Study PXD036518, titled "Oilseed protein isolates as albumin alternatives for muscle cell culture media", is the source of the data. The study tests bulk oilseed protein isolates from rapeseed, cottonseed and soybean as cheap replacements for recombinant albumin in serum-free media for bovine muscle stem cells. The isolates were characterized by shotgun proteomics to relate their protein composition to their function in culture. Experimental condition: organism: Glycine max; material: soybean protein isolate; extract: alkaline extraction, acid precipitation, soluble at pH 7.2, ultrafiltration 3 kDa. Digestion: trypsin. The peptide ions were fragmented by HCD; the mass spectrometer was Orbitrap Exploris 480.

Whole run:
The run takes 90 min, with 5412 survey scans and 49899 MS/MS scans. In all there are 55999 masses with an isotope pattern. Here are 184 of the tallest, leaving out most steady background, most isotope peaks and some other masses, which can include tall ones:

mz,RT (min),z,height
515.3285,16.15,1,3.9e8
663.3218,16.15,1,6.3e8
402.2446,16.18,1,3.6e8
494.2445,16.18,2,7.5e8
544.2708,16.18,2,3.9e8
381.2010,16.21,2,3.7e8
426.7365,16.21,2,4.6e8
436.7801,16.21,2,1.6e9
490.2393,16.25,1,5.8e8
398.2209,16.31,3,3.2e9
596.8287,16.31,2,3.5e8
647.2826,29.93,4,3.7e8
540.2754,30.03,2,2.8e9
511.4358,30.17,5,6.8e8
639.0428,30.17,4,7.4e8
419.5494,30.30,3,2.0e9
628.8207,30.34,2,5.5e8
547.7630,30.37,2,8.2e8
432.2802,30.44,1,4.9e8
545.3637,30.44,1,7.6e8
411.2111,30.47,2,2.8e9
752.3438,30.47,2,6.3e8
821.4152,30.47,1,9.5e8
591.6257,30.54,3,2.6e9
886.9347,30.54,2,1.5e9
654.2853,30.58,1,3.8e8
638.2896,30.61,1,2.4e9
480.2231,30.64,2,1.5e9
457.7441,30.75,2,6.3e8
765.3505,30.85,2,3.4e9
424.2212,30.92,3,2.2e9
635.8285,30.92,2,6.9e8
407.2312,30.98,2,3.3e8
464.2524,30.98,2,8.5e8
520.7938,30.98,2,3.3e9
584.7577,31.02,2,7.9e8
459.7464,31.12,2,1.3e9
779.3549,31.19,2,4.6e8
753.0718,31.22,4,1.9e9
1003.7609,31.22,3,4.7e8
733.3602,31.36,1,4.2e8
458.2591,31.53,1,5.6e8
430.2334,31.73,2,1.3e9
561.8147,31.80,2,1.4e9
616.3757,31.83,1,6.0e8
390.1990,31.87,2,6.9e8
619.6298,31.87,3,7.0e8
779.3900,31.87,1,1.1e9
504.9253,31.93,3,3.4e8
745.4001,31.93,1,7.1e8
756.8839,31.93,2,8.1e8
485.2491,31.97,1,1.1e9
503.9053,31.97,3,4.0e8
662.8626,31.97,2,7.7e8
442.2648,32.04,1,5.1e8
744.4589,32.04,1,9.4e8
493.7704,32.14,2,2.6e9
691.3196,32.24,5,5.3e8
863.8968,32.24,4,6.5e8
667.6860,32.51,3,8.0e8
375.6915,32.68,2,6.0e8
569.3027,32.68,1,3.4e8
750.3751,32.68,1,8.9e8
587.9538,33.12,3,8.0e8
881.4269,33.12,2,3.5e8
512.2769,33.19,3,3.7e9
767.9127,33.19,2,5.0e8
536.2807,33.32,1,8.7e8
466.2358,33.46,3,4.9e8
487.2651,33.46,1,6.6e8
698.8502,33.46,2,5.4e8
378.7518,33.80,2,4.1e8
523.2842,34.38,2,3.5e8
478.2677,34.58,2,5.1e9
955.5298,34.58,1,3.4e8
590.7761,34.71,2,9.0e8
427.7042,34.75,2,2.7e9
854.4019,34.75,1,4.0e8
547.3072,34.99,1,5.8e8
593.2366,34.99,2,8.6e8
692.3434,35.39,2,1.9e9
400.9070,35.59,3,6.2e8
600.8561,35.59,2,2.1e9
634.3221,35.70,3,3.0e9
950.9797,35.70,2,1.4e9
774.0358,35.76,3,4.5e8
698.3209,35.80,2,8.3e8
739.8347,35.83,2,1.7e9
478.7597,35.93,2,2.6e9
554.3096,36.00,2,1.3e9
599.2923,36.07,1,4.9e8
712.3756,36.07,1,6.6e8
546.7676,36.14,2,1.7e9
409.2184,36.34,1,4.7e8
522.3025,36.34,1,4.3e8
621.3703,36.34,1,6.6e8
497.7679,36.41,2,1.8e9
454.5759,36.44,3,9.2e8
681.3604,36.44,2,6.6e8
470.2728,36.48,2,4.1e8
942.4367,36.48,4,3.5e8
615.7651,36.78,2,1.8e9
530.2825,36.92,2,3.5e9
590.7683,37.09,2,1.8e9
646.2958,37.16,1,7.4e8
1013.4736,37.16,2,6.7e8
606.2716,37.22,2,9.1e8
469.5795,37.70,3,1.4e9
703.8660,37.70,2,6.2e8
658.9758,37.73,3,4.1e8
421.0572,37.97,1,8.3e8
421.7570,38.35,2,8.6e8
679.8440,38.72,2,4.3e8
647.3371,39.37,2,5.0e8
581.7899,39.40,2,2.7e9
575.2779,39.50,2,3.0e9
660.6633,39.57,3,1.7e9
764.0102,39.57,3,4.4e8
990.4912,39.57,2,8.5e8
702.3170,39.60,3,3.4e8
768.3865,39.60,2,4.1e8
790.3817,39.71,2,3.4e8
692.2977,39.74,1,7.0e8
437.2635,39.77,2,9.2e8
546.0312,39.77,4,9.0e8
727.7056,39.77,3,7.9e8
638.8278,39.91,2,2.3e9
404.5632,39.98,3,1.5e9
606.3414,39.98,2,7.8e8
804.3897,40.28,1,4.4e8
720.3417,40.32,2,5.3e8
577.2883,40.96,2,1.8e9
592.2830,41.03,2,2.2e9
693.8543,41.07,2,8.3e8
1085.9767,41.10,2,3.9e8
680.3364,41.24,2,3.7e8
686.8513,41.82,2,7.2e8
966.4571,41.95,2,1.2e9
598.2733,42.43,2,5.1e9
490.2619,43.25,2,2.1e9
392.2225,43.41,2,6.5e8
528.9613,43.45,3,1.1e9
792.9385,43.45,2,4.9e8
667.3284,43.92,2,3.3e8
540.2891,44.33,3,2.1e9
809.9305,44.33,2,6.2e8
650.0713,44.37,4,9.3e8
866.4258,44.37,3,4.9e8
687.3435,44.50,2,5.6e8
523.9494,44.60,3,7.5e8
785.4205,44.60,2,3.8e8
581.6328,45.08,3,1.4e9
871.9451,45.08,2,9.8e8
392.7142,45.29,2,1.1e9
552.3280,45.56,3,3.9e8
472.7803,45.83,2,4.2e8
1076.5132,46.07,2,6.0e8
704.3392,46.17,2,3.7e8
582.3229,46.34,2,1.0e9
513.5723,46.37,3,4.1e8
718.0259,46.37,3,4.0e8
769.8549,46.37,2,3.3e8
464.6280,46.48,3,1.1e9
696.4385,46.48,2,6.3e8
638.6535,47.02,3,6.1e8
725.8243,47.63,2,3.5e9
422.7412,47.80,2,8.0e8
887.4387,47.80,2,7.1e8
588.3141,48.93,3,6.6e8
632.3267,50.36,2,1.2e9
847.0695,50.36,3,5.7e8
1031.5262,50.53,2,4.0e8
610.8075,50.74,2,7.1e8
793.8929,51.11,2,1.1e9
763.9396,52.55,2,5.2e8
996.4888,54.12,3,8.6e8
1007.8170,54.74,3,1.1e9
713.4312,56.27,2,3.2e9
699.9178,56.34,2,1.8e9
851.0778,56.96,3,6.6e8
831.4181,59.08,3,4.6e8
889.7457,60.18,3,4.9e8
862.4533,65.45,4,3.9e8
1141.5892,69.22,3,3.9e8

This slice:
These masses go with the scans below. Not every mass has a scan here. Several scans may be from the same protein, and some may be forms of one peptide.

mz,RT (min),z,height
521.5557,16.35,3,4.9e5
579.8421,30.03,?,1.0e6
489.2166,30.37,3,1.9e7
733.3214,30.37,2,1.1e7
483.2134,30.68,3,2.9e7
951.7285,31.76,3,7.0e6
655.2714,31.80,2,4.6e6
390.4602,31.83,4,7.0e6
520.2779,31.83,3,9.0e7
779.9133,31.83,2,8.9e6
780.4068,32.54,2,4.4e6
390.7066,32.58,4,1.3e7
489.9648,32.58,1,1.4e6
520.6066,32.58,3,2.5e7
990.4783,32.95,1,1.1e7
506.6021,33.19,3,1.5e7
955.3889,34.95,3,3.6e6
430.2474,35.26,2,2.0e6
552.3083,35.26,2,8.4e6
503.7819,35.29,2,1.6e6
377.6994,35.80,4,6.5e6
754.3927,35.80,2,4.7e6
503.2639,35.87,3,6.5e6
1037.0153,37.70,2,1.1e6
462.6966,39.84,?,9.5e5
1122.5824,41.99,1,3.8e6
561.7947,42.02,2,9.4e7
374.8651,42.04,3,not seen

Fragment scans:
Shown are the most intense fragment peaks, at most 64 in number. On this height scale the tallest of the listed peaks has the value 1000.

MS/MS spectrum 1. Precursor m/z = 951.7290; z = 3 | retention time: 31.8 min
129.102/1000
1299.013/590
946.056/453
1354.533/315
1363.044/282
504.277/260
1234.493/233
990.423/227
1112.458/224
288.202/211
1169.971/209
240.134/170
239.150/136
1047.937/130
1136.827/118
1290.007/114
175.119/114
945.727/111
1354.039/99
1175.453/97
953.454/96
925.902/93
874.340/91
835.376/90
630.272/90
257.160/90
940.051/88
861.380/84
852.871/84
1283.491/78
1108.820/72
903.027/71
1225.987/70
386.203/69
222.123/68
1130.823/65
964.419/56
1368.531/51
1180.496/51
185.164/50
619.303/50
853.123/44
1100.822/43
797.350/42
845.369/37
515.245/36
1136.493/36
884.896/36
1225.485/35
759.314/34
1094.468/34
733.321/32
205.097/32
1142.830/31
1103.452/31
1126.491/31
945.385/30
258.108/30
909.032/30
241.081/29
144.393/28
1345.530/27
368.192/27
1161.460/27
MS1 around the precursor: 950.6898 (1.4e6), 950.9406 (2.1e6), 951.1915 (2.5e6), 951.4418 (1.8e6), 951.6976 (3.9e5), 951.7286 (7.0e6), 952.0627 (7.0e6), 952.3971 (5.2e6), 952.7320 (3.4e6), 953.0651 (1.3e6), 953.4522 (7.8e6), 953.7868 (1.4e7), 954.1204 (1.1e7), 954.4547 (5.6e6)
Best match: KQEEDEDEEQQRESEESEDSELR - very strong
Fragment assignments:
| m/z | ion |
|---|---|
| 175.119 | y1 |
| 288.202 | y2 |
| 504.277 | y4 |
| 619.303 | y5 |
| 835.376 | y7 |
| 964.419 | y8 |
| 1180.496 | y10 |
| 733.321 | y12^2 |
| 797.350 | y13^2 |
| 861.380 | y14^2 |
| 925.902 | y15^2 |
| 990.423 | y16^2 |
| 1047.937 | y17^2 |
| 1112.458 | y18^2 |
| 1169.971 | y19^2 |
| 1234.493 | y20^2 |
| 1299.013 | y21^2 |
| 1363.044 | y22^2 |
| 909.032 | y22^3 |
| 257.160 | b2 |
| 386.203 | b3 |
| 515.245 | b4 |
| 630.272 | b5 |
| 759.314 | b6 |
| 874.340 | b7 |
| 945.385 | b15^2 |
| 1175.453 | b19^2 |
| 1283.491 | b21^2 |
| 852.871 | y14-17^2 |
| 1103.452 | y18-18^2 |
| 1161.460 | y19-17^2 |
| 1225.485 | y20-18^2 |
| 1225.987 | y20-17^2 |
| 1290.007 | y21-18^2 |
| 1354.039 | y22-18^2 |
| 1354.533 | y22-17^2 |
| 239.150 | b2-18 |
| 240.134 | b2-17 |
| 368.192 | b3-18 |
| 945.727 | precursor-18^3 |
| 946.056 | precursor-17^3 |
| 258.108 | internal QE |

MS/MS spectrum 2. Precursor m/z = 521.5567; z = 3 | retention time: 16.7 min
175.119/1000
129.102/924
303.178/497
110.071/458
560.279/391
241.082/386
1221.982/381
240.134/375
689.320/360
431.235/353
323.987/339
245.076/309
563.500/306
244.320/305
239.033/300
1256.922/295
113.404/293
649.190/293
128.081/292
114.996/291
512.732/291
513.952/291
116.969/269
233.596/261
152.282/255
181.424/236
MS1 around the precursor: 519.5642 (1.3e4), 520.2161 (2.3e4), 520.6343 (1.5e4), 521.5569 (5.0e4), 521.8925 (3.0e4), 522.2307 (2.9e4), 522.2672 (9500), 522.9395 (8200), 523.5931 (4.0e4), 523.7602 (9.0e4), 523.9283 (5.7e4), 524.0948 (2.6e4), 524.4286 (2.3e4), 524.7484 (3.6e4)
Best match: KQEEDEDEEQQR - strong
Fragment assignments:
| m/z | ion |
|---|---|
| 175.119 | y1 |
| 303.178 | y2 |
| 431.235 | y3 |
| 560.279 | y4 |
| 689.320 | y5 |
| 240.134 | b2-17 |

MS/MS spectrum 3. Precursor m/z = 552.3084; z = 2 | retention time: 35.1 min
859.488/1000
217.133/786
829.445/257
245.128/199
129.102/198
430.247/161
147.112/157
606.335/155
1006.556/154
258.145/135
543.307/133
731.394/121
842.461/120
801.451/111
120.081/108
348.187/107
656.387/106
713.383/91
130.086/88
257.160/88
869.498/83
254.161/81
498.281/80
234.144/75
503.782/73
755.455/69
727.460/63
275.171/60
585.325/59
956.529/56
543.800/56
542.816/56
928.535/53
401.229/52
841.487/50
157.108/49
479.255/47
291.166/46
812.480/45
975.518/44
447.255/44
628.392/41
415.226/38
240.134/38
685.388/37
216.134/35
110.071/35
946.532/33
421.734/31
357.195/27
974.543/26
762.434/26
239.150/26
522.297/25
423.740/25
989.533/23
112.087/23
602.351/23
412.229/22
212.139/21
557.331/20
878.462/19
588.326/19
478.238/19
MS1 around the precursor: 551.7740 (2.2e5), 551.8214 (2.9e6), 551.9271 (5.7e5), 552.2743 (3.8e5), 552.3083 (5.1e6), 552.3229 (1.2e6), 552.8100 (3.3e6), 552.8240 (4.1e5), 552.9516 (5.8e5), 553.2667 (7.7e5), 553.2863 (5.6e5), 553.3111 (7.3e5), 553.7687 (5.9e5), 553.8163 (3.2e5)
Best match: PFPRPPHQK - very strong
Fragment assignments:
| m/z | ion |
|---|---|
| 147.112 | y1 |
| 275.171 | y2 |
| 412.229 | y3 |
| 606.335 | y5 |
| 762.434 | y6 |
| 859.488 | y7 |
| 430.247 | y7^2 |
| 1006.556 | y8 |
| 503.782 | y8^2 |
| 245.128 | b2 |
| 498.281 | b4 |
| 829.445 | b7 |
| 415.226 | b7^2 |
| 479.255 | b8^2 |
| 129.102 | y1-18 |
| 130.086 | y1-17 |
| 257.160 | y2-18 |
| 258.145 | y2-17 |
| 842.461 | y7-17 |
| 421.734 | y7-17^2 |
| 989.533 | y8-17 |
| 217.133 | a2 |
| 801.451 | a7 |
| 543.307 | precursor-18^2 |
| 543.800 | precursor-17^2 |
| 254.161 | internal PR |
| 401.229 | internal FPR |
| 585.325 | internal PRPPH |
| 713.383 | internal PRPPHQ |
| 110.071 | H immonium |
| 112.087 | R-17 immonium |
| 120.081 | F immonium |

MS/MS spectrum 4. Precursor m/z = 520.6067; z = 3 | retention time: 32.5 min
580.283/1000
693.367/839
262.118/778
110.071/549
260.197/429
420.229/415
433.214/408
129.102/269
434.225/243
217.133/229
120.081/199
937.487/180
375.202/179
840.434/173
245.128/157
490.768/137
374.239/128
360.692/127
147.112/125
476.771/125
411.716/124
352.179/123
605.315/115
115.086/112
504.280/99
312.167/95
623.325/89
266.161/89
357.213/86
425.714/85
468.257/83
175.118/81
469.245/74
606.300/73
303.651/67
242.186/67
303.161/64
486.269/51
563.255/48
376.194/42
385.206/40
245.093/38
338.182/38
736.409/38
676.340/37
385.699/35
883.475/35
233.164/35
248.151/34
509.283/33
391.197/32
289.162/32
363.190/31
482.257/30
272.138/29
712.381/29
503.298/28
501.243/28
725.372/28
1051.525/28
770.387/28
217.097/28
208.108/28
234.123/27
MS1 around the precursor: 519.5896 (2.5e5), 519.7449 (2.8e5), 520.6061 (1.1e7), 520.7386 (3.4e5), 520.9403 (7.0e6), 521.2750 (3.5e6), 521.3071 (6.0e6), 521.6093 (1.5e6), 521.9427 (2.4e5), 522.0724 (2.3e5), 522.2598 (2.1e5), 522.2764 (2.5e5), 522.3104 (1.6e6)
Best match: HKN[+0.9840]KNPFLFGSNR - strong
Fragment assignments:
| m/z | ion |
|---|---|
| 175.118 | y1 |
| 289.162 | y2 |
| 376.194 | y3 |
| 433.214 | y4 |
| 580.283 | y5 |
| 693.367 | y6 |
| 840.434 | y7 |
| 937.487 | y8 |
| 469.245 | y8^2 |
| 1051.525 | y9 |
| 266.161 | b2 |
| 509.283 | b4 |
| 623.325 | b5 |
| 312.167 | b5^2 |
| 360.692 | b6^2 |
| 434.225 | b7^2 |
| 490.768 | b8^2 |
| 272.138 | y2-17 |
| 208.108 | y4-18^2 |
| 563.255 | y5-17 |
| 676.340 | y6-17 |
| 338.182 | y6-18^2 |
| 411.716 | y7-18^2 |
| 248.151 | b2-18 |
| 605.315 | b5-18 |
| 606.300 | b5-17 |
| 303.161 | b5-18^2 |
| 303.651 | b5-17^2 |
| 352.179 | b6-17^2 |
| 425.714 | b7-17^2 |
| 482.257 | b8-17^2 |
| 217.133 | internal PF-28 |
| 245.128 | internal PF |
| 486.269 | internal KN[+0.9840]KN |
| 110.071 | H immonium |
| 120.081 | F immonium |

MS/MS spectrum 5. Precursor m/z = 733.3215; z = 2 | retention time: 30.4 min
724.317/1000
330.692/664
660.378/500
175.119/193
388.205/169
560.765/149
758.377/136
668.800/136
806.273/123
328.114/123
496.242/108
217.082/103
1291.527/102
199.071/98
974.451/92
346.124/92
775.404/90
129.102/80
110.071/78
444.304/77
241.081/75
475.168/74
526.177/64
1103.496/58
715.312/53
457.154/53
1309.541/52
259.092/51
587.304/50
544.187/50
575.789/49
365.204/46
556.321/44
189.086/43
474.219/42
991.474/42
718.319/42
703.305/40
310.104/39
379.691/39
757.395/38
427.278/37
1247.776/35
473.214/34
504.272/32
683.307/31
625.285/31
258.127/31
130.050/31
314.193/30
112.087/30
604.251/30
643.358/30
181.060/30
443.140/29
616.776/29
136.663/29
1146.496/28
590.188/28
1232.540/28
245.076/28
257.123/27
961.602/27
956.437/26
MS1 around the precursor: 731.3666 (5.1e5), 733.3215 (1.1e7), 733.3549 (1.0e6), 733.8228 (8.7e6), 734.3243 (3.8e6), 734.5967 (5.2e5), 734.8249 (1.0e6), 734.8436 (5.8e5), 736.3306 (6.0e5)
Best match: ESEESEDSELRR - very strong
Fragment assignments:
| m/z | ion |
|---|---|
| 175.119 | y1 |
| 444.304 | y3 |
| 660.378 | y5 |
| 775.404 | y6 |
| 388.205 | y6^2 |
| 991.474 | y8 |
| 496.242 | y8^2 |
| 560.765 | y9^2 |
| 625.285 | y10^2 |
| 668.800 | y11^2 |
| 217.082 | b2 |
| 346.124 | b3 |
| 475.168 | b4 |
| 806.273 | b7 |
| 1291.527 | b11 |
| 314.193 | y2-17 |
| 427.278 | y3-17 |
| 556.321 | y4-17 |
| 757.395 | y6-18 |
| 758.377 | y6-17 |
| 379.691 | y6-17^2 |
| 974.451 | y8-17 |
| 1103.496 | y9-17 |
| 1232.540 | y10-17 |
| 616.776 | y10-17^2 |
| 199.071 | b2-18 |
| 328.114 | b3-18 |
| 457.154 | b4-18 |
| 544.187 | b5-18 |
| 189.086 | a2 |
| 724.317 | precursor-18^2 |
| 241.081 | internal EE-18 |
| 245.076 | internal ED |
| 259.092 | internal EE |
| 112.087 | R-17 immonium |

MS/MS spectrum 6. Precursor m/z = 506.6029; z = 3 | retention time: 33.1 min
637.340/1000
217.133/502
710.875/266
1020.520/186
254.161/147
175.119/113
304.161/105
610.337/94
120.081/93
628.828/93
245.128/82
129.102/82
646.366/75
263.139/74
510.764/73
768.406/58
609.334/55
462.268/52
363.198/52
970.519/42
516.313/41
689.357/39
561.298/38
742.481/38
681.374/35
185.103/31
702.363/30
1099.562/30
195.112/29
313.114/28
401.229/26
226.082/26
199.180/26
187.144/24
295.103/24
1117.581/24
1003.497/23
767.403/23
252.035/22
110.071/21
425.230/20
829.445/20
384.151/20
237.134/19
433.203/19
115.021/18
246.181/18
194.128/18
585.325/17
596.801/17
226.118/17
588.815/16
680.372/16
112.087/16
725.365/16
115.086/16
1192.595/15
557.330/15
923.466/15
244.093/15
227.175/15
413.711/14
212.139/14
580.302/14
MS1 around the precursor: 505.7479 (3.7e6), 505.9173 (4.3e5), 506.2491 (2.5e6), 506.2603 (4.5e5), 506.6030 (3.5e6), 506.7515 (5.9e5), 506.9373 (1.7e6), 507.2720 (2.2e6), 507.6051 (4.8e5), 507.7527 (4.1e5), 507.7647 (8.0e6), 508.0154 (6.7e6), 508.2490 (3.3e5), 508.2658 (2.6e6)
Compared with scan 3, the neutral mass is about 414.18 Da heavier. The peaks in common include scan 3's b2 and b7. Moved by the same mass, divided by the ion's charge: that scan's y1 to 561.298 (y4 here), y2 to 689.357 (y5 here), y5 to 1020.520 (y8 here), y7^2 to 637.340 (y10^2 here), y8^2 to 710.875 (y11^2 here).
Best match: PFPRPPHQKEER - very strong
Fragment assignments:
| m/z | ion |
|---|---|
| 175.119 | y1 |
| 304.161 | y2 |
| 433.203 | y3 |
| 561.298 | y4 |
| 689.357 | y5 |
| 413.711 | y6^2 |
| 923.466 | y7 |
| 1020.520 | y8 |
| 510.764 | y8^2 |
| 588.815 | y9^2 |
| 637.340 | y10^2 |
| 425.230 | y10^3 |
| 710.875 | y11^2 |
| 245.128 | b2 |
| 829.445 | b7 |
| 1003.497 | y8-17 |
| 580.302 | y9-17^2 |
| 628.828 | y10-17^2 |
| 702.363 | y11-17^2 |
| 217.133 | a2 |
| 195.112 | internal PP |
| 254.161 | internal PR |
| 401.229 | internal FPR |
| 585.325 | internal PRPPH |
| 110.071 | H immonium |
| 112.087 | R-17 immonium |
| 120.081 | F immonium |

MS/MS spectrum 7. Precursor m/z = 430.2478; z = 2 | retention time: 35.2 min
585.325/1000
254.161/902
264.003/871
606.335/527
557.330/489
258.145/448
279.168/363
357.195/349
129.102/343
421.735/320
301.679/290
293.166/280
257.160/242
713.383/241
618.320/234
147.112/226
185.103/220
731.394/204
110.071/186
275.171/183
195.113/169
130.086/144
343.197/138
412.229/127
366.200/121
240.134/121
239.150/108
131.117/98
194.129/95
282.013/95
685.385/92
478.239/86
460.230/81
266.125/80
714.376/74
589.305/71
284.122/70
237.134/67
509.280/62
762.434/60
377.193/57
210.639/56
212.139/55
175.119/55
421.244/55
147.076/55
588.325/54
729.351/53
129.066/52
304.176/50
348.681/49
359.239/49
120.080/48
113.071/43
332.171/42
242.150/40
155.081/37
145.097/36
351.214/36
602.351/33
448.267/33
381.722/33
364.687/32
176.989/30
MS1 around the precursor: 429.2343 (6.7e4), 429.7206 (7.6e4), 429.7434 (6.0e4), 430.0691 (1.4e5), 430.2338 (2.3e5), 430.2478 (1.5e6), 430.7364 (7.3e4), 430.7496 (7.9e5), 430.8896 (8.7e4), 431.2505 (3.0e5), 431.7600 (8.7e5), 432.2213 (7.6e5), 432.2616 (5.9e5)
Relative to scan 3, the neutral mass is about 244.12 Da lighter. The two peak together, so the shorter may have broken off the longer in the ion source. Recurring here: scan 3's y1, y2, y3, y5 and y6. Shifted by that mass, divided by the ion's charge: scan 3's b4 to 254.161 (b2 here), b7 to 585.325 (b5 here), b7^2 to 293.166 (b5^2 here), b8^2 to 357.195 (b6^2 here), y8^2 to 381.722 (y6^2 here).
Best match: PRPPHQK - very strong
Fragment assignments:
| m/z | ion |
|---|---|
| 147.112 | y1 |
| 275.171 | y2 |
| 412.229 | y3 |
| 509.280 | y4 |
| 606.335 | y5 |
| 762.434 | y6 |
| 381.722 | y6^2 |
| 254.161 | b2 |
| 351.214 | b3 |
| 448.267 | b4 |
| 585.325 | b5 |
| 293.166 | b5^2 |
| 713.383 | b6 |
| 357.195 | b6^2 |
| 129.102 | y1-18 |
| 130.086 | y1-17 |
| 257.160 | y2-18 |
| 258.145 | y2-17 |
| 589.305 | y5-17 |
| 237.134 | b2-17 |
| 348.681 | b6-17^2 |
| 557.330 | a5 |
| 685.385 | a6 |
| 421.244 | precursor-18^2 |
| 421.735 | precursor-17^2 |
| 195.113 | internal PP |
| 266.125 | internal HQ |
| 332.171 | internal PPH |
| 460.230 | internal PPHQ |
| 110.071 | H immonium |

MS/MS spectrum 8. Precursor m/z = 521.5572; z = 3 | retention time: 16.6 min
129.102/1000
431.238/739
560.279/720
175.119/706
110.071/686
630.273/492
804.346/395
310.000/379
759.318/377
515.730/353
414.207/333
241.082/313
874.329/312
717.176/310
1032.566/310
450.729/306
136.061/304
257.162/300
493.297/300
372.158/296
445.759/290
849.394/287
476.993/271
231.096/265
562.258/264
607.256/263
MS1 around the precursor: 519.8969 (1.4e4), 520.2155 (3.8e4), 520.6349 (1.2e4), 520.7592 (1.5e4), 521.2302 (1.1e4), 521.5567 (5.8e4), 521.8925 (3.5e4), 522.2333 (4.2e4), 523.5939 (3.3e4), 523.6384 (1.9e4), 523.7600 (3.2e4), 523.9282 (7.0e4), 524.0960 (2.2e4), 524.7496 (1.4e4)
The same precursor as scan 2 and at about the same time. Recurring here: that scan's y1, y3 and y4.
Best match: KQEEDEDEEQQR - very strong
Fragment assignments:
| m/z | ion |
|---|---|
| 175.119 | y1 |
| 431.238 | y3 |
| 560.279 | y4 |
| 804.346 | y6 |
| 257.162 | b2 |
| 630.273 | b5 |
| 759.318 | b6 |
| 874.329 | b7 |
| 414.207 | y3-17 |

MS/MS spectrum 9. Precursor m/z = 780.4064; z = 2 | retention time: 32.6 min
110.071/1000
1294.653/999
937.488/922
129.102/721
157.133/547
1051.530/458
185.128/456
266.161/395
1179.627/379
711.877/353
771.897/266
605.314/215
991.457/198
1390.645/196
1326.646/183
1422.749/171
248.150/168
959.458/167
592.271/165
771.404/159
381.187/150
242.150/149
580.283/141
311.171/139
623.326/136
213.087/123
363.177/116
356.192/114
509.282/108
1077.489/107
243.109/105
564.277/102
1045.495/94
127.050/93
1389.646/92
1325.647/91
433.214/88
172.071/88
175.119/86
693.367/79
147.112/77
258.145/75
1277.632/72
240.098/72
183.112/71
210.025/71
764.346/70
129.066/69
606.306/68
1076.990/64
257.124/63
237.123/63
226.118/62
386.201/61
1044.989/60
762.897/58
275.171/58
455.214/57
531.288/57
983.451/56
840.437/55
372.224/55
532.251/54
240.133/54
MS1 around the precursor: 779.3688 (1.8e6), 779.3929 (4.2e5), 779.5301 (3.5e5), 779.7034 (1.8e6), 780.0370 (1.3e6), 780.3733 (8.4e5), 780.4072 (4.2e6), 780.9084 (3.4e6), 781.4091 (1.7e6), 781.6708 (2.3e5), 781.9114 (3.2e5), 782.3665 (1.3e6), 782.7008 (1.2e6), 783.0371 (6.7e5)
Same neutral mass as scan 4, in a different charge state and at about the same time. The peaks in common include scan 4's b5, y1, y4, y5, y6, y7, y8 and y9.
Best match: HKN[+0.9840]KNPFLFGSNR - very strong
Fragment assignments:
| m/z | ion |
|---|---|
| 175.119 | y1 |
| 433.214 | y4 |
| 580.283 | y5 |
| 693.367 | y6 |
| 840.437 | y7 |
| 937.488 | y8 |
| 1051.530 | y9 |
| 1179.627 | y10 |
| 1294.653 | y11 |
| 1422.749 | y12 |
| 711.877 | y12^2 |
| 266.161 | b2 |
| 381.187 | b3 |
| 509.282 | b4 |
| 623.326 | b5 |
| 1277.632 | y11-17 |
| 248.150 | b2-18 |
| 363.177 | b3-18 |
| 605.314 | b5-18 |
| 771.404 | precursor-18^2 |
| 771.897 | precursor-17^2 |
| 372.224 | internal KN[+0.9840]K |
| 110.071 | H immonium |

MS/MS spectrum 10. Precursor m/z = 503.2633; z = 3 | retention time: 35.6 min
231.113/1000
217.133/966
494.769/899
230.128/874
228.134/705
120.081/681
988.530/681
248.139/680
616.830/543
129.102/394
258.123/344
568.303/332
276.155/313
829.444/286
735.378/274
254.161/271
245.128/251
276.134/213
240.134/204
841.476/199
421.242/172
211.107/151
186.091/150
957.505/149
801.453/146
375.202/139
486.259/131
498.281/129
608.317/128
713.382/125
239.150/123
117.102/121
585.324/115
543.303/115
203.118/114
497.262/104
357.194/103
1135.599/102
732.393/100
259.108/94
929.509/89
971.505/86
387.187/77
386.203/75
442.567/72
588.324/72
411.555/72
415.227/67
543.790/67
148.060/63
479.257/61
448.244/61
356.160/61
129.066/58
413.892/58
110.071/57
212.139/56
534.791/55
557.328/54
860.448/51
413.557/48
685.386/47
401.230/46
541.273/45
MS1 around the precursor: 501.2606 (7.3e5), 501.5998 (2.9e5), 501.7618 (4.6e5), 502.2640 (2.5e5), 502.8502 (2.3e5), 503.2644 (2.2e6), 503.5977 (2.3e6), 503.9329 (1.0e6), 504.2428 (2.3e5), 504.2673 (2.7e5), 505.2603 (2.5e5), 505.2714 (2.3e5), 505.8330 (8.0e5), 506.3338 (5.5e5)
Best match: QFPFPRPPHQKE - very strong
Fragment assignments:
| m/z | ion |
|---|---|
| 148.060 | y1 |
| 276.155 | y2 |
| 541.273 | y4 |
| 735.378 | y6 |
| 988.530 | y8 |
| 494.769 | y8^2 |
| 1135.599 | y9 |
| 568.303 | y9^2 |
| 411.555 | y10^3 |
| 276.134 | b2 |
| 386.203 | y3-18 |
| 387.187 | y3-17 |
| 971.505 | y8-17 |
| 486.259 | y8-17^2 |
| 258.123 | b2-18 |
| 259.108 | b2-17 |
| 356.160 | b3-17 |
| 543.790 | b9-18^2 |
| 248.139 | a2 |
| 497.262 | precursor-18^3 |
| 217.133 | internal FP-28 |
| 245.128 | internal FP |
| 254.161 | internal PR |
| 401.230 | internal FPR |
| 498.281 | internal PFPR |
| 585.324 | internal PRPPH |
| 588.324 | internal PPHQK |
| 713.382 | internal PRPPHQ |
| 110.071 | H immonium |
| 120.081 | F immonium |

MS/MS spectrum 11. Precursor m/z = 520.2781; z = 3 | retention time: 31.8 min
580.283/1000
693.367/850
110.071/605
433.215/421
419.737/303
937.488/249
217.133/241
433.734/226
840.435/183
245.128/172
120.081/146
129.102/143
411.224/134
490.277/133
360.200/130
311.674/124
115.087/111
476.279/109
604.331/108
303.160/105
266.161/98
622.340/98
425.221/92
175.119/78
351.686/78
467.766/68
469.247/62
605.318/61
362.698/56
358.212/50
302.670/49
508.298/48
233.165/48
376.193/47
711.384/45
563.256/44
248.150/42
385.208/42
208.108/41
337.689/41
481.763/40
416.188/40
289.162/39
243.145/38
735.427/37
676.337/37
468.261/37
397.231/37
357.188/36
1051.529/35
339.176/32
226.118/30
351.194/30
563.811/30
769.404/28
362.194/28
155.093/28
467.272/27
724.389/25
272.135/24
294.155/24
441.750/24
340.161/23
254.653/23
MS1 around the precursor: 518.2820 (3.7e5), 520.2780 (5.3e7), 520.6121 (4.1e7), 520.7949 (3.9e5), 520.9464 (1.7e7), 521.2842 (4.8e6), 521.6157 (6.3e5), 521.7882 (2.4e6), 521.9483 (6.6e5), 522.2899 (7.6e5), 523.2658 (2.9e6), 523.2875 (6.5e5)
Relative to scan 9, the neutral mass is about 0.99 Da lighter. Shared peaks include that scan's b2, y1, y4, y5, y6, y7, y8 and y9. Moved by the same mass, divided by the ion's charge: scan 9's b4 to 508.298, b5 to 622.340, y12^2 to 711.384.
Best match: HKNKNPFLFGSNR - very strong
Fragment assignments:
| m/z | ion |
|---|---|
| 175.119 | y1 |
| 289.162 | y2 |
| 376.193 | y3 |
| 433.215 | y4 |
| 580.283 | y5 |
| 693.367 | y6 |
| 840.435 | y7 |
| 937.488 | y8 |
| 469.247 | y8^2 |
| 1051.529 | y9 |
| 711.384 | y12^2 |
| 266.161 | b2 |
| 508.298 | b4 |
| 254.653 | b4^2 |
| 622.340 | b5 |
| 311.674 | b5^2 |
| 360.200 | b6^2 |
| 433.734 | b7^2 |
| 490.277 | b8^2 |
| 563.811 | b9^2 |
| 272.135 | y2-17 |
| 416.188 | y4-17 |
| 208.108 | y4-18^2 |
| 563.256 | y5-17 |
| 676.337 | y6-17 |
| 248.150 | b2-18 |
| 362.194 | b3-18 |
| 604.331 | b5-18 |
| 605.318 | b5-17 |
| 302.670 | b5-18^2 |
| 303.160 | b5-17^2 |
| 351.194 | b6-18^2 |
| 351.686 | b6-17^2 |
| 425.221 | b7-17^2 |
| 481.763 | b8-17^2 |
| 217.133 | internal PF-28 |
| 243.145 | internal KN |
| 245.128 | internal PF |
| 357.188 | internal NKN |
| 358.212 | internal PFL |
| 110.071 | H immonium |
| 120.081 | F immonium |

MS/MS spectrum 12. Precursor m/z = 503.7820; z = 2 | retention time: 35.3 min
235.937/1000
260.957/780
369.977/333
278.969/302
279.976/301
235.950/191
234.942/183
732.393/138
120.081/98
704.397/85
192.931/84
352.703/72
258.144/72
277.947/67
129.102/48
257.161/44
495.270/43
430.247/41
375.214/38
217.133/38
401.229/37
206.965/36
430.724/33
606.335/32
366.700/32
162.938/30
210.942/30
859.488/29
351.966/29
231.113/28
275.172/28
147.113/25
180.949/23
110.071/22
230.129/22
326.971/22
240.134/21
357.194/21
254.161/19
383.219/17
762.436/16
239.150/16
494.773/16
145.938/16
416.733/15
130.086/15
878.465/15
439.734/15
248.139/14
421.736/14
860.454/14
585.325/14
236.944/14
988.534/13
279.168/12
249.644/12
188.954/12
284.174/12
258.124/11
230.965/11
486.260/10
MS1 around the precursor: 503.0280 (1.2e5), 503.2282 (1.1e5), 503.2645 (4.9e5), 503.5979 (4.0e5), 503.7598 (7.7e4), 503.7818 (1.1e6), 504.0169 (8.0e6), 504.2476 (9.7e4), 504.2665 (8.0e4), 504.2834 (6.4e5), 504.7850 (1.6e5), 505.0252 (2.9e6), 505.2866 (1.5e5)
Compared with scan 3, this peptide measures about 97.05 Da lighter. Recurring here: that scan's y1, y2, y5, y6, y7 and y7^2. Moved by the same mass, divided by the ion's charge: scan 3's b4 to 401.229 (b3 here), b7 to 732.393 (b6 here), b7^2 to 366.700 (b6^2 here).
Best match: FPRPPHQK - strong
Fragment assignments:
| m/z | ion |
|---|---|
| 147.113 | y1 |
| 275.172 | y2 |
| 606.335 | y5 |
| 762.436 | y6 |
| 859.488 | y7 |
| 430.247 | y7^2 |
| 401.229 | b3 |
| 249.644 | b4^2 |
| 732.393 | b6 |
| 366.700 | b6^2 |
| 860.454 | b7 |
| 129.102 | y1-18 |
| 130.086 | y1-17 |
| 257.161 | y2-18 |
| 258.144 | y2-17 |
| 421.736 | y7-17^2 |
| 383.219 | b3-18 |
| 217.133 | a2 |
| 704.397 | a6 |
| 494.773 | precursor-18^2 |
| 495.270 | precursor-17^2 |
| 110.071 | H immonium |
| 120.081 | F immonium |

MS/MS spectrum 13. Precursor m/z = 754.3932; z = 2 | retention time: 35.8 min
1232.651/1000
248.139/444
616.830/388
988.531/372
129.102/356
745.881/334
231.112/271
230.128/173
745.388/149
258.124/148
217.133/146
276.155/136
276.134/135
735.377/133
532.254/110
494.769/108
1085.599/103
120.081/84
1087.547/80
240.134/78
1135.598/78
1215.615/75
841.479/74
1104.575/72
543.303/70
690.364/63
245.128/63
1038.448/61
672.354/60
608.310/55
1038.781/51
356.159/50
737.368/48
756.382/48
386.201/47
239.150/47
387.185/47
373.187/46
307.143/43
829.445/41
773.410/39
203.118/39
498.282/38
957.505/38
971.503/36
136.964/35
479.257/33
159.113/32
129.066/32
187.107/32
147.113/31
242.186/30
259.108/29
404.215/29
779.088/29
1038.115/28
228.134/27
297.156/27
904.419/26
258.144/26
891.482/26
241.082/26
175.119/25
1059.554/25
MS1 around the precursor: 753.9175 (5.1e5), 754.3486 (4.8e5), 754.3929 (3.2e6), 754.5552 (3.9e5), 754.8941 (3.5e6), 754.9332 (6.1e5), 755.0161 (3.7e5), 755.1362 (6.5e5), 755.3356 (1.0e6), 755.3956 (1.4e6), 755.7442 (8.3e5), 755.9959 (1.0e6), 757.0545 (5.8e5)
The same neutral mass as scan 10, in a different charge state and at about the same time. Shared peaks include that scan's b2, y2, y6, y8, y8^2 and y9.
Best match: QFPFPRPPHQKE - very strong
Fragment assignments:
| m/z | ion |
|---|---|
| 276.155 | y2 |
| 404.215 | y3 |
| 735.377 | y6 |
| 891.482 | y7 |
| 988.531 | y8 |
| 494.769 | y8^2 |
| 1135.598 | y9 |
| 690.364 | y11^2 |
| 276.134 | b2 |
| 373.187 | b3 |
| 773.410 | b6 |
| 1104.575 | b9 |
| 258.144 | y2-18 |
| 386.201 | y3-18 |
| 387.185 | y3-17 |
| 971.503 | y8-17 |
| 258.124 | b2-18 |
| 259.108 | b2-17 |
| 356.159 | b3-17 |
| 756.382 | b6-17 |
| 1087.547 | b9-17 |
| 1215.615 | b10-17 |
| 608.310 | b10-17^2 |
| 672.354 | b11-17^2 |
| 248.139 | a2 |
| 745.388 | precursor-18^2 |
| 745.881 | precursor-17^2 |
| 217.133 | internal FP-28 |
| 245.128 | internal FP |
| 498.282 | internal PFPR |
| 120.081 | F immonium |

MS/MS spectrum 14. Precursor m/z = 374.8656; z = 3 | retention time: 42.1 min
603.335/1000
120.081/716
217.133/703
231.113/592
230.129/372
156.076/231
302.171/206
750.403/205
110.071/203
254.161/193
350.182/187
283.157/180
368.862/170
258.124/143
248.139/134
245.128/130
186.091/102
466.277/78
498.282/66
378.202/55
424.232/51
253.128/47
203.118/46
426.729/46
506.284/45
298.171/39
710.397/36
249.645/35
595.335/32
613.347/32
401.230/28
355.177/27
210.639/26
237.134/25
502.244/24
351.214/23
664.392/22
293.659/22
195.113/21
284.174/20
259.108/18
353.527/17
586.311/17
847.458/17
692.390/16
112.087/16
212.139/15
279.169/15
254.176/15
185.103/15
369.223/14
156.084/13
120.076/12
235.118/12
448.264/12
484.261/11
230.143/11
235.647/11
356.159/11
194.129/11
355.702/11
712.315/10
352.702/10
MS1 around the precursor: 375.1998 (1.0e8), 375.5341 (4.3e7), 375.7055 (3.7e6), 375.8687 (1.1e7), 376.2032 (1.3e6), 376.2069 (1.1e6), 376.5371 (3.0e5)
Compared with scan 10, this peptide measures about 385.19 Da lighter. Moved by the same mass, divided by the ion's charge: that scan's y4 to 156.076 (y1 here), y6 to 350.182 (y3 here), y8 to 603.335 (y5 here), y8^2 to 302.171 (y5^2 here), y9 to 750.403 (y6 here).
Best match: QFPFPRPPH - very strong
Fragment assignments:
| m/z | ion |
|---|---|
| 156.076 | y1 |
| 253.128 | y2 |
| 350.182 | y3 |
| 506.284 | y4 |
| 603.335 | y5 |
| 302.171 | y5^2 |
| 750.403 | y6 |
| 847.458 | y7 |
| 424.232 | y7^2 |
| 283.157 | y7^3 |
| 484.261 | b8^2 |
| 235.118 | y2-18 |
| 586.311 | y5-17 |
| 293.659 | y5-17^2 |
| 258.124 | b2-18 |
| 259.108 | b2-17 |
| 355.177 | b3-18 |
| 356.159 | b3-17 |
| 502.244 | b4-18 |
| 378.202 | b6-18^2 |
| 426.729 | b7-18^2 |
| 248.139 | a2 |
| 368.862 | precursor-18^3 |
| 195.113 | internal PP |
| 217.133 | internal FP-28 |
| 245.128 | internal FP |
| 254.161 | internal PR |
| 351.214 | internal PRP |
| 401.230 | internal FPR |
| 448.264 | internal PRPP |
| 498.282 | internal PFPR |
| 595.335 | internal PFPRP |
| 692.390 | internal PFPRPP |
| 110.071 | H immonium |
| 112.087 | R-17 immonium |
| 120.081 | F immonium |

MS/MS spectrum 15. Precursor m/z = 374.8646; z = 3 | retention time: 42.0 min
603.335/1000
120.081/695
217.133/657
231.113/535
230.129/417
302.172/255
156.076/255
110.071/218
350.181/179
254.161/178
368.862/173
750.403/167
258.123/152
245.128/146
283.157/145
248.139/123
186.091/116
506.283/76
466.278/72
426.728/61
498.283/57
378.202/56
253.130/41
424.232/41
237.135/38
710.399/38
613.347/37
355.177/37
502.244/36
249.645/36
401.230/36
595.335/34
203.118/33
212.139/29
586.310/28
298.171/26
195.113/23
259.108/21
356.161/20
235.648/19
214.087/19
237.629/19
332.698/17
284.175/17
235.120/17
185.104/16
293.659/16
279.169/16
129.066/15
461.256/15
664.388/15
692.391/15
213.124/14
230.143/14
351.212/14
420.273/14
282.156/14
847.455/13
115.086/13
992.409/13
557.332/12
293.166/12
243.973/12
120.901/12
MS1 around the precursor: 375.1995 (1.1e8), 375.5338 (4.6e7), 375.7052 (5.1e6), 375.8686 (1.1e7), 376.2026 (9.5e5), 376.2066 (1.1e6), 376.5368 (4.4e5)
Same precursor as scan 14 and at about the same time. The peaks in common include scan 14's y3, y4, y5, y5^2, y6, y7, y7^2 and y7^3.
Best match: QFPFPRPPH - very strong
Fragment assignments:
| m/z | ion |
|---|---|
| 156.076 | y1 |
| 253.130 | y2 |
| 350.181 | y3 |
| 506.283 | y4 |
| 603.335 | y5 |
| 302.172 | y5^2 |
| 750.403 | y6 |
| 847.455 | y7 |
| 424.232 | y7^2 |
| 283.157 | y7^3 |
| 235.120 | y2-18 |
| 245.128 | y4-17^2 |
| 586.310 | y5-17 |
| 293.659 | y5-17^2 |
| 258.123 | b2-18 |
| 259.108 | b2-17 |
| 355.177 | b3-18 |
| 356.161 | b3-17 |
| 502.244 | b4-18 |
| 378.202 | b6-18^2 |
| 426.728 | b7-18^2 |
| 248.139 | a2 |
| 368.862 | precursor-18^3 |
| 195.113 | internal PP |
| 254.161 | internal PR |
| 351.212 | internal PRP |
| 401.230 | internal FPR |
| 498.283 | internal PFPR |
| 595.335 | internal PFPRP |
| 692.391 | internal PFPRPP |
| 110.071 | H immonium |
| 120.081 | F immonium |

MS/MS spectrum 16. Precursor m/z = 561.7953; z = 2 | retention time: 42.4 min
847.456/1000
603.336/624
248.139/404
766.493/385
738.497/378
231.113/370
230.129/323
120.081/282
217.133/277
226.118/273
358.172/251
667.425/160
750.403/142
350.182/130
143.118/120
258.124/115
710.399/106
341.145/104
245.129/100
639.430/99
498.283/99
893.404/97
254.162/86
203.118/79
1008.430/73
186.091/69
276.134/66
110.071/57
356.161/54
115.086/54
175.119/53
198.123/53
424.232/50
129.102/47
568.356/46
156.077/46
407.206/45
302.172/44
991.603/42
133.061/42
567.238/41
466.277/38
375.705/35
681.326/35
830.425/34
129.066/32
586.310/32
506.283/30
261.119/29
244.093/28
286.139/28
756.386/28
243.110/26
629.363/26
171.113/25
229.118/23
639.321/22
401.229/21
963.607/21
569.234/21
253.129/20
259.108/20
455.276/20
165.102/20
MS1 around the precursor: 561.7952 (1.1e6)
Same neutral mass as scan 14, in a different charge state and at about the same time. Recurring here: scan 14's y2, y3, y4, y5, y5^2, y6, y7 and y7^2.
Best match: QFPFPRPPH - very strong
Fragment assignments:
| m/z | ion |
|---|---|
| 156.077 | y1 |
| 253.129 | y2 |
| 350.182 | y3 |
| 506.283 | y4 |
| 603.336 | y5 |
| 302.172 | y5^2 |
| 750.403 | y6 |
| 375.705 | y6^2 |
| 847.456 | y7 |
| 424.232 | y7^2 |
| 276.134 | b2 |
| 245.129 | y4-17^2 |
| 586.310 | y5-17 |
| 830.425 | y7-17 |
| 258.124 | b2-18 |
| 259.108 | b2-17 |
| 356.161 | b3-17 |
| 756.386 | b6-17 |
| 248.139 | a2 |
| 254.162 | internal PR |
| 401.229 | internal FPR |
| 498.283 | internal PFPR |
| 110.071 | H immonium |
| 120.081 | F immonium |

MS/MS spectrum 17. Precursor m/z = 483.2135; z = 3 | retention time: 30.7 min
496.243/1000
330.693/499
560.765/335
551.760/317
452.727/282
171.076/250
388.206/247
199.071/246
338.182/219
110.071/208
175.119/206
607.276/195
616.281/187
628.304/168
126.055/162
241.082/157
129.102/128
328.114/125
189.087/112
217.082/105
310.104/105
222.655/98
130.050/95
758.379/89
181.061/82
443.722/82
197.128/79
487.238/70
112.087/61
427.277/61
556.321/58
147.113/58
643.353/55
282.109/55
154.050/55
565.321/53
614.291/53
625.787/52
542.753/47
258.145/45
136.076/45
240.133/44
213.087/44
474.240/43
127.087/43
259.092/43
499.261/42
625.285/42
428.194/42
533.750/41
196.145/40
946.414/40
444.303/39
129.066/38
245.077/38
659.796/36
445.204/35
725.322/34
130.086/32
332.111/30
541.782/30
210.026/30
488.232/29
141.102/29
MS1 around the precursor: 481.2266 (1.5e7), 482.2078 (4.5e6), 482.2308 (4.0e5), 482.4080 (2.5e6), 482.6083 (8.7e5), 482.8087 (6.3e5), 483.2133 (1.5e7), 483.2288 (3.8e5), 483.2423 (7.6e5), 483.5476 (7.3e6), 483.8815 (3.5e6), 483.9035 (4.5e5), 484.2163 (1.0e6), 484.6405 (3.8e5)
Best match: ESE[-18.0106]ESEDSELRR - very weak; or ES[-18.0106]EESEDSELRR - very weak; or ESEE[-18.0106]SEDSELRR - very weak; or ESEES[-18.0106]EDSELRR - very weak
Fragment assignments (best match):
| m/z | ion |
|---|---|
| 175.119 | y1 |
| 444.303 | y3 |
| 222.655 | y3^2 |
| 330.693 | y5^2 |
| 388.206 | y6^2 |
| 452.727 | y7^2 |
| 496.243 | y8^2 |
| 560.765 | y9^2 |
| 616.281 | y10^2 |
| 659.796 | y11^2 |
| 217.082 | b2 |
| 328.114 | b3 |
| 427.277 | y3-17 |
| 556.321 | y4-17 |
| 643.353 | y5-17 |
| 758.379 | y6-17 |
| 443.722 | y7-18^2 |
| 487.238 | y8-18^2 |
| 551.760 | y9-18^2 |
| 607.276 | y10-18^2 |
| 199.071 | b2-18 |
| 310.104 | b3-18 |
| 189.087 | a2 |
| 213.087 | internal E[-18.0106]E-28 |
| 241.082 | internal E[-18.0106]E |
| 245.077 | internal ED |
| 332.111 | internal SED |
| 112.087 | R-17 immonium |

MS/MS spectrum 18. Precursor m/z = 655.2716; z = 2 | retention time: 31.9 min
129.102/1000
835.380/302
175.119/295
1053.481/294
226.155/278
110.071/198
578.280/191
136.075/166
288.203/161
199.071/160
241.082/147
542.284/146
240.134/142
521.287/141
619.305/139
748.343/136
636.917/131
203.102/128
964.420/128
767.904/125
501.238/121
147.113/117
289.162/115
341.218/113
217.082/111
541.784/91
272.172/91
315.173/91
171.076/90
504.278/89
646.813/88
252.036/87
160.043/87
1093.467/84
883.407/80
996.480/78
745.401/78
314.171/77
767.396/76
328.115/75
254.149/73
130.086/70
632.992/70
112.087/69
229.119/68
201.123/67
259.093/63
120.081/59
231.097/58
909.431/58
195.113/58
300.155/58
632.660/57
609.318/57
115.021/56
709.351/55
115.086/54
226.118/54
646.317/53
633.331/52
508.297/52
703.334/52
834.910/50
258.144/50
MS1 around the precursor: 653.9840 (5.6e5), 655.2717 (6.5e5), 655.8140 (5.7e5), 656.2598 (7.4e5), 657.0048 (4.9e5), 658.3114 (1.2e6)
Compared with scan 5, the neutral mass is about 156.10 Da lighter. Shared peaks include that scan's b2 and y1. Shifted by that mass: scan 5's y3 to 288.203 (y2 here), y5 to 504.278 (y4 here), y6 to 619.305 (y5 here), y8 to 835.380 (y7 here).
Best match: ESEESEDSELR - very strong
Fragment assignments:
| m/z | ion |
|---|---|
| 175.119 | y1 |
| 288.203 | y2 |
| 504.278 | y4 |
| 619.305 | y5 |
| 748.343 | y6 |
| 835.380 | y7 |
| 964.420 | y8 |
| 1093.467 | y9 |
| 217.082 | b2 |
| 199.071 | b2-18 |
| 328.115 | b3-18 |
| 112.087 | R-17 immonium |

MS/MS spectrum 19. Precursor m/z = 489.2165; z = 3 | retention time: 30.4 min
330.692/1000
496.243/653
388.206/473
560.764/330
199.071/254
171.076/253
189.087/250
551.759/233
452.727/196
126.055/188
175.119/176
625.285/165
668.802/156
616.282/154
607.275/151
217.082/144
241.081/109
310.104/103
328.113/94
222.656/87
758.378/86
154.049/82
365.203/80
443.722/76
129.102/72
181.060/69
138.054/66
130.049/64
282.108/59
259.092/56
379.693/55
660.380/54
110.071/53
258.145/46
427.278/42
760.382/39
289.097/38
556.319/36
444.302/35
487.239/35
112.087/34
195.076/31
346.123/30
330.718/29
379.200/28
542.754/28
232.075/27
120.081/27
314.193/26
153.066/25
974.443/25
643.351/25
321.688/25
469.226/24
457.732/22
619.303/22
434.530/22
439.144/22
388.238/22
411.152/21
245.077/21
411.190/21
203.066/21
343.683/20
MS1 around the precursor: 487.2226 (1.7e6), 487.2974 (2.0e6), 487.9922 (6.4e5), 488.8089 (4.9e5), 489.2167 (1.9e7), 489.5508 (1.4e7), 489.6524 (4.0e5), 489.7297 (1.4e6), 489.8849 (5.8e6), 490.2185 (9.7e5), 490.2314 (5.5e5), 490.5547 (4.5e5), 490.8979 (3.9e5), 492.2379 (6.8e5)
The same neutral mass as scan 5, in a different charge state and at about the same time. The peaks in common include that scan's y1, y3, y5, y6^2, y8^2, y9^2, y10^2 and y11^2.
Best match: ESEESEDSELRR - very strong
Fragment assignments:
| m/z | ion |
|---|---|
| 175.119 | y1 |
| 444.302 | y3 |
| 222.656 | y3^2 |
| 660.380 | y5 |
| 330.692 | y5^2 |
| 388.206 | y6^2 |
| 452.727 | y7^2 |
| 496.243 | y8^2 |
| 560.764 | y9^2 |
| 625.285 | y10^2 |
| 668.802 | y11^2 |
| 217.082 | b2 |
| 346.123 | b3 |
| 314.193 | y2-17 |
| 427.278 | y3-17 |
| 556.319 | y4-17 |
| 643.351 | y5-17 |
| 321.688 | y5-18^2 |
| 758.378 | y6-17 |
| 379.200 | y6-18^2 |
| 379.693 | y6-17^2 |
| 443.722 | y7-18^2 |
| 974.443 | y8-17 |
| 487.239 | y8-18^2 |
| 551.759 | y9-18^2 |
| 616.282 | y10-18^2 |
| 199.071 | b2-18 |
| 328.113 | b3-18 |
| 189.087 | a2 |
| 203.066 | internal DS |
| 241.081 | internal EE-18 |
| 245.077 | internal ED |
| 259.092 | internal EE |
| 112.087 | R-17 immonium |

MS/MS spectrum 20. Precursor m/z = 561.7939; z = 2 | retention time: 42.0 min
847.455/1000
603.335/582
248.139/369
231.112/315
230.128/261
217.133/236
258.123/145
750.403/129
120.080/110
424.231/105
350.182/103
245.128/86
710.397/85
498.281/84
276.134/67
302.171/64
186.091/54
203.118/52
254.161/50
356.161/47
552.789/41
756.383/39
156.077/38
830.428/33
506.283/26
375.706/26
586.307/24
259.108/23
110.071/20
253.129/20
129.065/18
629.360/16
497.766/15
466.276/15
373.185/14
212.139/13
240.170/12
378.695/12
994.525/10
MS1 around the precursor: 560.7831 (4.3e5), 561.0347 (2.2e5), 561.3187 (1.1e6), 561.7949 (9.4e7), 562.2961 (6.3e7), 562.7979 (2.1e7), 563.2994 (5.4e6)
The same neutral mass as scan 15, in a different charge state and at about the same time. The peaks in common include scan 15's y2, y3, y4, y5, y5^2, y6, y7 and y7^2.
Best match: QFPFPRPPH - very strong
Fragment assignments:
| m/z | ion |
|---|---|
| 156.077 | y1 |
| 253.129 | y2 |
| 350.182 | y3 |
| 506.283 | y4 |
| 603.335 | y5 |
| 302.171 | y5^2 |
| 750.403 | y6 |
| 375.706 | y6^2 |
| 847.455 | y7 |
| 424.231 | y7^2 |
| 994.525 | y8 |
| 497.766 | y8^2 |
| 276.134 | b2 |
| 373.185 | b3 |
| 586.307 | y5-17 |
| 830.428 | y7-17 |
| 258.123 | b2-18 |
| 259.108 | b2-17 |
| 356.161 | b3-17 |
| 756.383 | b6-17 |
| 378.695 | b6-17^2 |
| 248.139 | a2 |
| 552.789 | precursor-18^2 |
| 217.133 | internal FP-28 |
| 245.128 | internal FP |
| 254.161 | internal PR |
| 498.281 | internal PFPR |
| 110.071 | H immonium |
| 120.080 | F immonium |

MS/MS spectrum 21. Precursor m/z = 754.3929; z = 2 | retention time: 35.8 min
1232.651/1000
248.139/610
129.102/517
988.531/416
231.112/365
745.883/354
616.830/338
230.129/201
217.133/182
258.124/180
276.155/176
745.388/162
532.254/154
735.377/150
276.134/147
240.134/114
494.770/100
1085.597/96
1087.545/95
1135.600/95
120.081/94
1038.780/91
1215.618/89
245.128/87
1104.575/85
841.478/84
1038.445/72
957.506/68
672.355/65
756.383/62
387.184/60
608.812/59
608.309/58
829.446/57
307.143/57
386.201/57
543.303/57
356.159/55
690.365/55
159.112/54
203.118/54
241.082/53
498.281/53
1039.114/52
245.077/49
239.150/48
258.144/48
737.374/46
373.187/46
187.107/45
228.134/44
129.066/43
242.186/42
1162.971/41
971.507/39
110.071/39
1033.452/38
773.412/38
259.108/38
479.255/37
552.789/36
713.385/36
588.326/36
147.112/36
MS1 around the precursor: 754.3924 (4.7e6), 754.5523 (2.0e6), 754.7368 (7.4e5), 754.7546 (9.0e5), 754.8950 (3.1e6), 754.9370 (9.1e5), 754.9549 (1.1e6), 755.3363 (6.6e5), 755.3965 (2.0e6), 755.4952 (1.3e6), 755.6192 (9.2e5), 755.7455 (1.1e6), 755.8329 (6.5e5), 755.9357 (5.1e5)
The same precursor as scan 13 and at about the same time. The peaks in common include that scan's b6, b9, y2, y6, y8, y8^2, y9 and y11^2.
Best match: QFPFPRPPHQKE - very strong
Fragment assignments:
| m/z | ion |
|---|---|
| 276.155 | y2 |
| 735.377 | y6 |
| 988.531 | y8 |
| 494.770 | y8^2 |
| 1135.600 | y9 |
| 690.365 | y11^2 |
| 276.134 | b2 |
| 373.187 | b3 |
| 773.412 | b6 |
| 1104.575 | b9 |
| 552.789 | b9^2 |
| 258.144 | y2-18 |
| 386.201 | y3-18 |
| 387.184 | y3-17 |
| 971.507 | y8-17 |
| 258.124 | b2-18 |
| 259.108 | b2-17 |
| 356.159 | b3-17 |
| 756.383 | b6-17 |
| 1087.545 | b9-17 |
| 608.309 | b10-17^2 |
| 672.355 | b11-17^2 |
| 248.139 | a2 |
| 745.388 | precursor-18^2 |
| 745.883 | precursor-17^2 |
| 217.133 | internal FP-28 |
| 245.128 | internal FP |
| 498.281 | internal PFPR |
| 588.326 | internal PPHQK |
| 713.385 | internal PRPPHQ |
| 110.071 | H immonium |
| 120.081 | F immonium |
| 608.812 | b10-17^2 isotope |

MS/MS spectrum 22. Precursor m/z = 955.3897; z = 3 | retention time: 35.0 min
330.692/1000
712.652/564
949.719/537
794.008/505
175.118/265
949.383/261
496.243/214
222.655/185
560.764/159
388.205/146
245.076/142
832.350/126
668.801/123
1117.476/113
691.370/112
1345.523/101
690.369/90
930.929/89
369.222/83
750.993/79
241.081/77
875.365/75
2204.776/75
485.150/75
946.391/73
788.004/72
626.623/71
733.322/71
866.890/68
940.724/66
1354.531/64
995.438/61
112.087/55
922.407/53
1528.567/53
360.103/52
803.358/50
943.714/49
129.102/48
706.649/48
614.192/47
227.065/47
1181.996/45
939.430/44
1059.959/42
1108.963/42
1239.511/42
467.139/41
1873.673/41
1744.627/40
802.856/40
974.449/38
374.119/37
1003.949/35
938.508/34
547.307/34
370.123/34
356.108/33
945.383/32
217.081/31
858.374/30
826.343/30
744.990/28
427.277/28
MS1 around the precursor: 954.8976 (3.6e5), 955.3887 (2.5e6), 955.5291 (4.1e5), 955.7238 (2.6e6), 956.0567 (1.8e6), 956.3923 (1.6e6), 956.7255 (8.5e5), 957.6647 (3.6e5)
Relative to scan 5, the neutral mass is about 1398.52 Da heavier. Recurring here: scan 5's y1, y6^2, y8^2, y9^2 and y11^2. Shifted by that mass: scan 5's b3 to 1744.627 (b14 here), b4 to 1873.673 (b15 here), b7 to 2204.776 (b18 here).
Best match: [-17.0265]-QEEDEDEEQQRESEESEDSELRR - very strong
Fragment assignments:
| m/z | ion |
|---|---|
| 175.118 | y1 |
| 222.655 | y3^2 |
| 330.692 | y5^2 |
| 388.205 | y6^2 |
| 496.243 | y8^2 |
| 560.764 | y9^2 |
| 668.801 | y11^2 |
| 733.322 | y12^2 |
| 939.430 | y15^2 |
| 1003.949 | y16^2 |
| 832.350 | y20^3 |
| 875.365 | y21^3 |
| 241.081 | b2 |
| 370.123 | b3 |
| 485.150 | b4 |
| 614.192 | b5 |
| 1528.567 | b12 |
| 1744.627 | b14 |
| 1873.673 | b15 |
| 2204.776 | b18 |
| 1345.523 | b22^2 |
| 427.277 | y3-17 |
| 974.449 | y8-17 |
| 802.856 | y13-17^2 |
| 866.890 | y14-17^2 |
| 995.438 | y16-17^2 |
| 1059.959 | y17-17^2 |
| 1117.476 | y18-17^2 |
| 1181.996 | y19-17^2 |
| 1239.511 | y20-17^2 |
| 467.139 | b4-18 |
| 949.383 | precursor-18^3 |
| 949.719 | precursor-17^3 |
| 217.081 | internal ES |
| 227.065 | internal ED-18 |
| 245.076 | internal ED |
| 356.108 | internal EED-18 |
| 360.103 | internal DED |
| 374.119 | internal EED |
| 112.087 | R-17 immonium |
| 803.358 | y13-17^2 isotope |

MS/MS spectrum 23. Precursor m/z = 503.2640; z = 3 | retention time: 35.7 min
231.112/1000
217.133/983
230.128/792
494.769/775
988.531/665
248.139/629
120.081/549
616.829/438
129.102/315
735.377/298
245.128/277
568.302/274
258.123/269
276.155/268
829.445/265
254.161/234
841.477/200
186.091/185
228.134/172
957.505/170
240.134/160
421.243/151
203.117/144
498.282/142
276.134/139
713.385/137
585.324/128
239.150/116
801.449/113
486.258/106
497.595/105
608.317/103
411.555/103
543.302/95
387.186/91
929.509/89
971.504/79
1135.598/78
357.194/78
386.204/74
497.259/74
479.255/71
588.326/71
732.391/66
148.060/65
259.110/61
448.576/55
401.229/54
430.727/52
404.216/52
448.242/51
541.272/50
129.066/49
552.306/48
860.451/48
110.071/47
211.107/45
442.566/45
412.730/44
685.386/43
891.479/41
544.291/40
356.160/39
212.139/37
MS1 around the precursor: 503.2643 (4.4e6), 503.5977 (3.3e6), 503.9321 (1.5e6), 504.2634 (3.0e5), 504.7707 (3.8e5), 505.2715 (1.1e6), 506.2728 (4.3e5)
Same neutral mass as scan 21, in a different charge state and at about the same time. Recurring here: scan 21's b2, y2, y6, y8, y8^2 and y9.
Best match: QFPFPRPPHQKE - very strong
Fragment assignments:
| m/z | ion |
|---|---|
| 148.060 | y1 |
| 276.155 | y2 |
| 404.216 | y3 |
| 541.272 | y4 |
| 735.377 | y6 |
| 891.479 | y7 |
| 988.531 | y8 |
| 494.769 | y8^2 |
| 1135.598 | y9 |
| 568.302 | y9^2 |
| 411.555 | y10^3 |
| 276.134 | b2 |
| 386.204 | y3-18 |
| 387.186 | y3-17 |
| 971.504 | y8-17 |
| 486.258 | y8-17^2 |
| 258.123 | b2-18 |
| 259.110 | b2-17 |
| 356.160 | b3-17 |
| 248.139 | a2 |
| 497.259 | precursor-18^3 |
| 217.133 | internal FP-28 |
| 245.128 | internal FP |
| 254.161 | internal PR |
| 401.229 | internal FPR |
| 498.282 | internal PFPR |
| 585.324 | internal PRPPH |
| 588.326 | internal PPHQK |
| 713.385 | internal PRPPHQ |
| 110.071 | H immonium |
| 120.081 | F immonium |
| 497.595 | precursor-18^3 isotope |

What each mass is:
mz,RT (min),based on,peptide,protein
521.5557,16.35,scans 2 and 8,KQEEDEDEEQQR,CG-3
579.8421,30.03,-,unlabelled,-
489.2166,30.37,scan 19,ESEESEDSELRR,CG-3
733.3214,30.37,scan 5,ESEESEDSELRR,CG-3
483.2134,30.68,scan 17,ESE[-18.0106]ESEDSELRR (site uncertain),CG-3
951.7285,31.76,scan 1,KQEEDEDEEQQRESEESEDSELR,CG-3
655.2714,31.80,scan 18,ESEESEDSELR,CG-3
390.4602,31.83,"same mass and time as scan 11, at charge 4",HKNKNPFLFGSNR,CG-3
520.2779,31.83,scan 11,HKNKNPFLFGSNR,CG-3
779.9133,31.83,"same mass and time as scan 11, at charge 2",HKNKNPFLFGSNR,CG-3
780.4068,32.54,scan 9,HKN[+0.9840]KNPFLFGSNR,CG-3
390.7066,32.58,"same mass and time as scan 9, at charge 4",HKN[+0.9840]KNPFLFGSNR,CG-3
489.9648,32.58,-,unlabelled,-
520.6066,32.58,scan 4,HKN[+0.9840]KNPFLFGSNR,CG-3
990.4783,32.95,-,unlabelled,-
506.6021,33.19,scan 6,PFPRPPHQKEER,CG-3
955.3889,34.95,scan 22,[-17.0265]-QEEDEDEEQQRESEESEDSELRR,CG-3
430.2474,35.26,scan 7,PRPPHQK,CG-3
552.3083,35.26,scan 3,PFPRPPHQK,CG-3
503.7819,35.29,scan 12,FPRPPHQK,CG-3
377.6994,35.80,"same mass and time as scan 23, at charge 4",QFPFPRPPHQKE,CG-3
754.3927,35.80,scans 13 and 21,QFPFPRPPHQKE,CG-3
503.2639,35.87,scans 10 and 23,QFPFPRPPHQKE,CG-3
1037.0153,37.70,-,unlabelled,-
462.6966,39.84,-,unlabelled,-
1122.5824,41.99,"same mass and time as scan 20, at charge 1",QFPFPRPPH,CG-3
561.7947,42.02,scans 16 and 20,QFPFPRPPH,CG-3
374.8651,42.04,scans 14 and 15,QFPFPRPPH,CG-3

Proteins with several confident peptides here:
- Scans 1, 2, 3, 4, 5, 6, 7, 8, 9, 10, 11, 12, 13, 14, 15, 16, 17, 18, 19, 20, 21, 22 and 23: 12 peptides of Beta-conglycinin alpha subunit 1 (CG-3, P0DO16). These scans cover residues 152-202 of its 605 residues.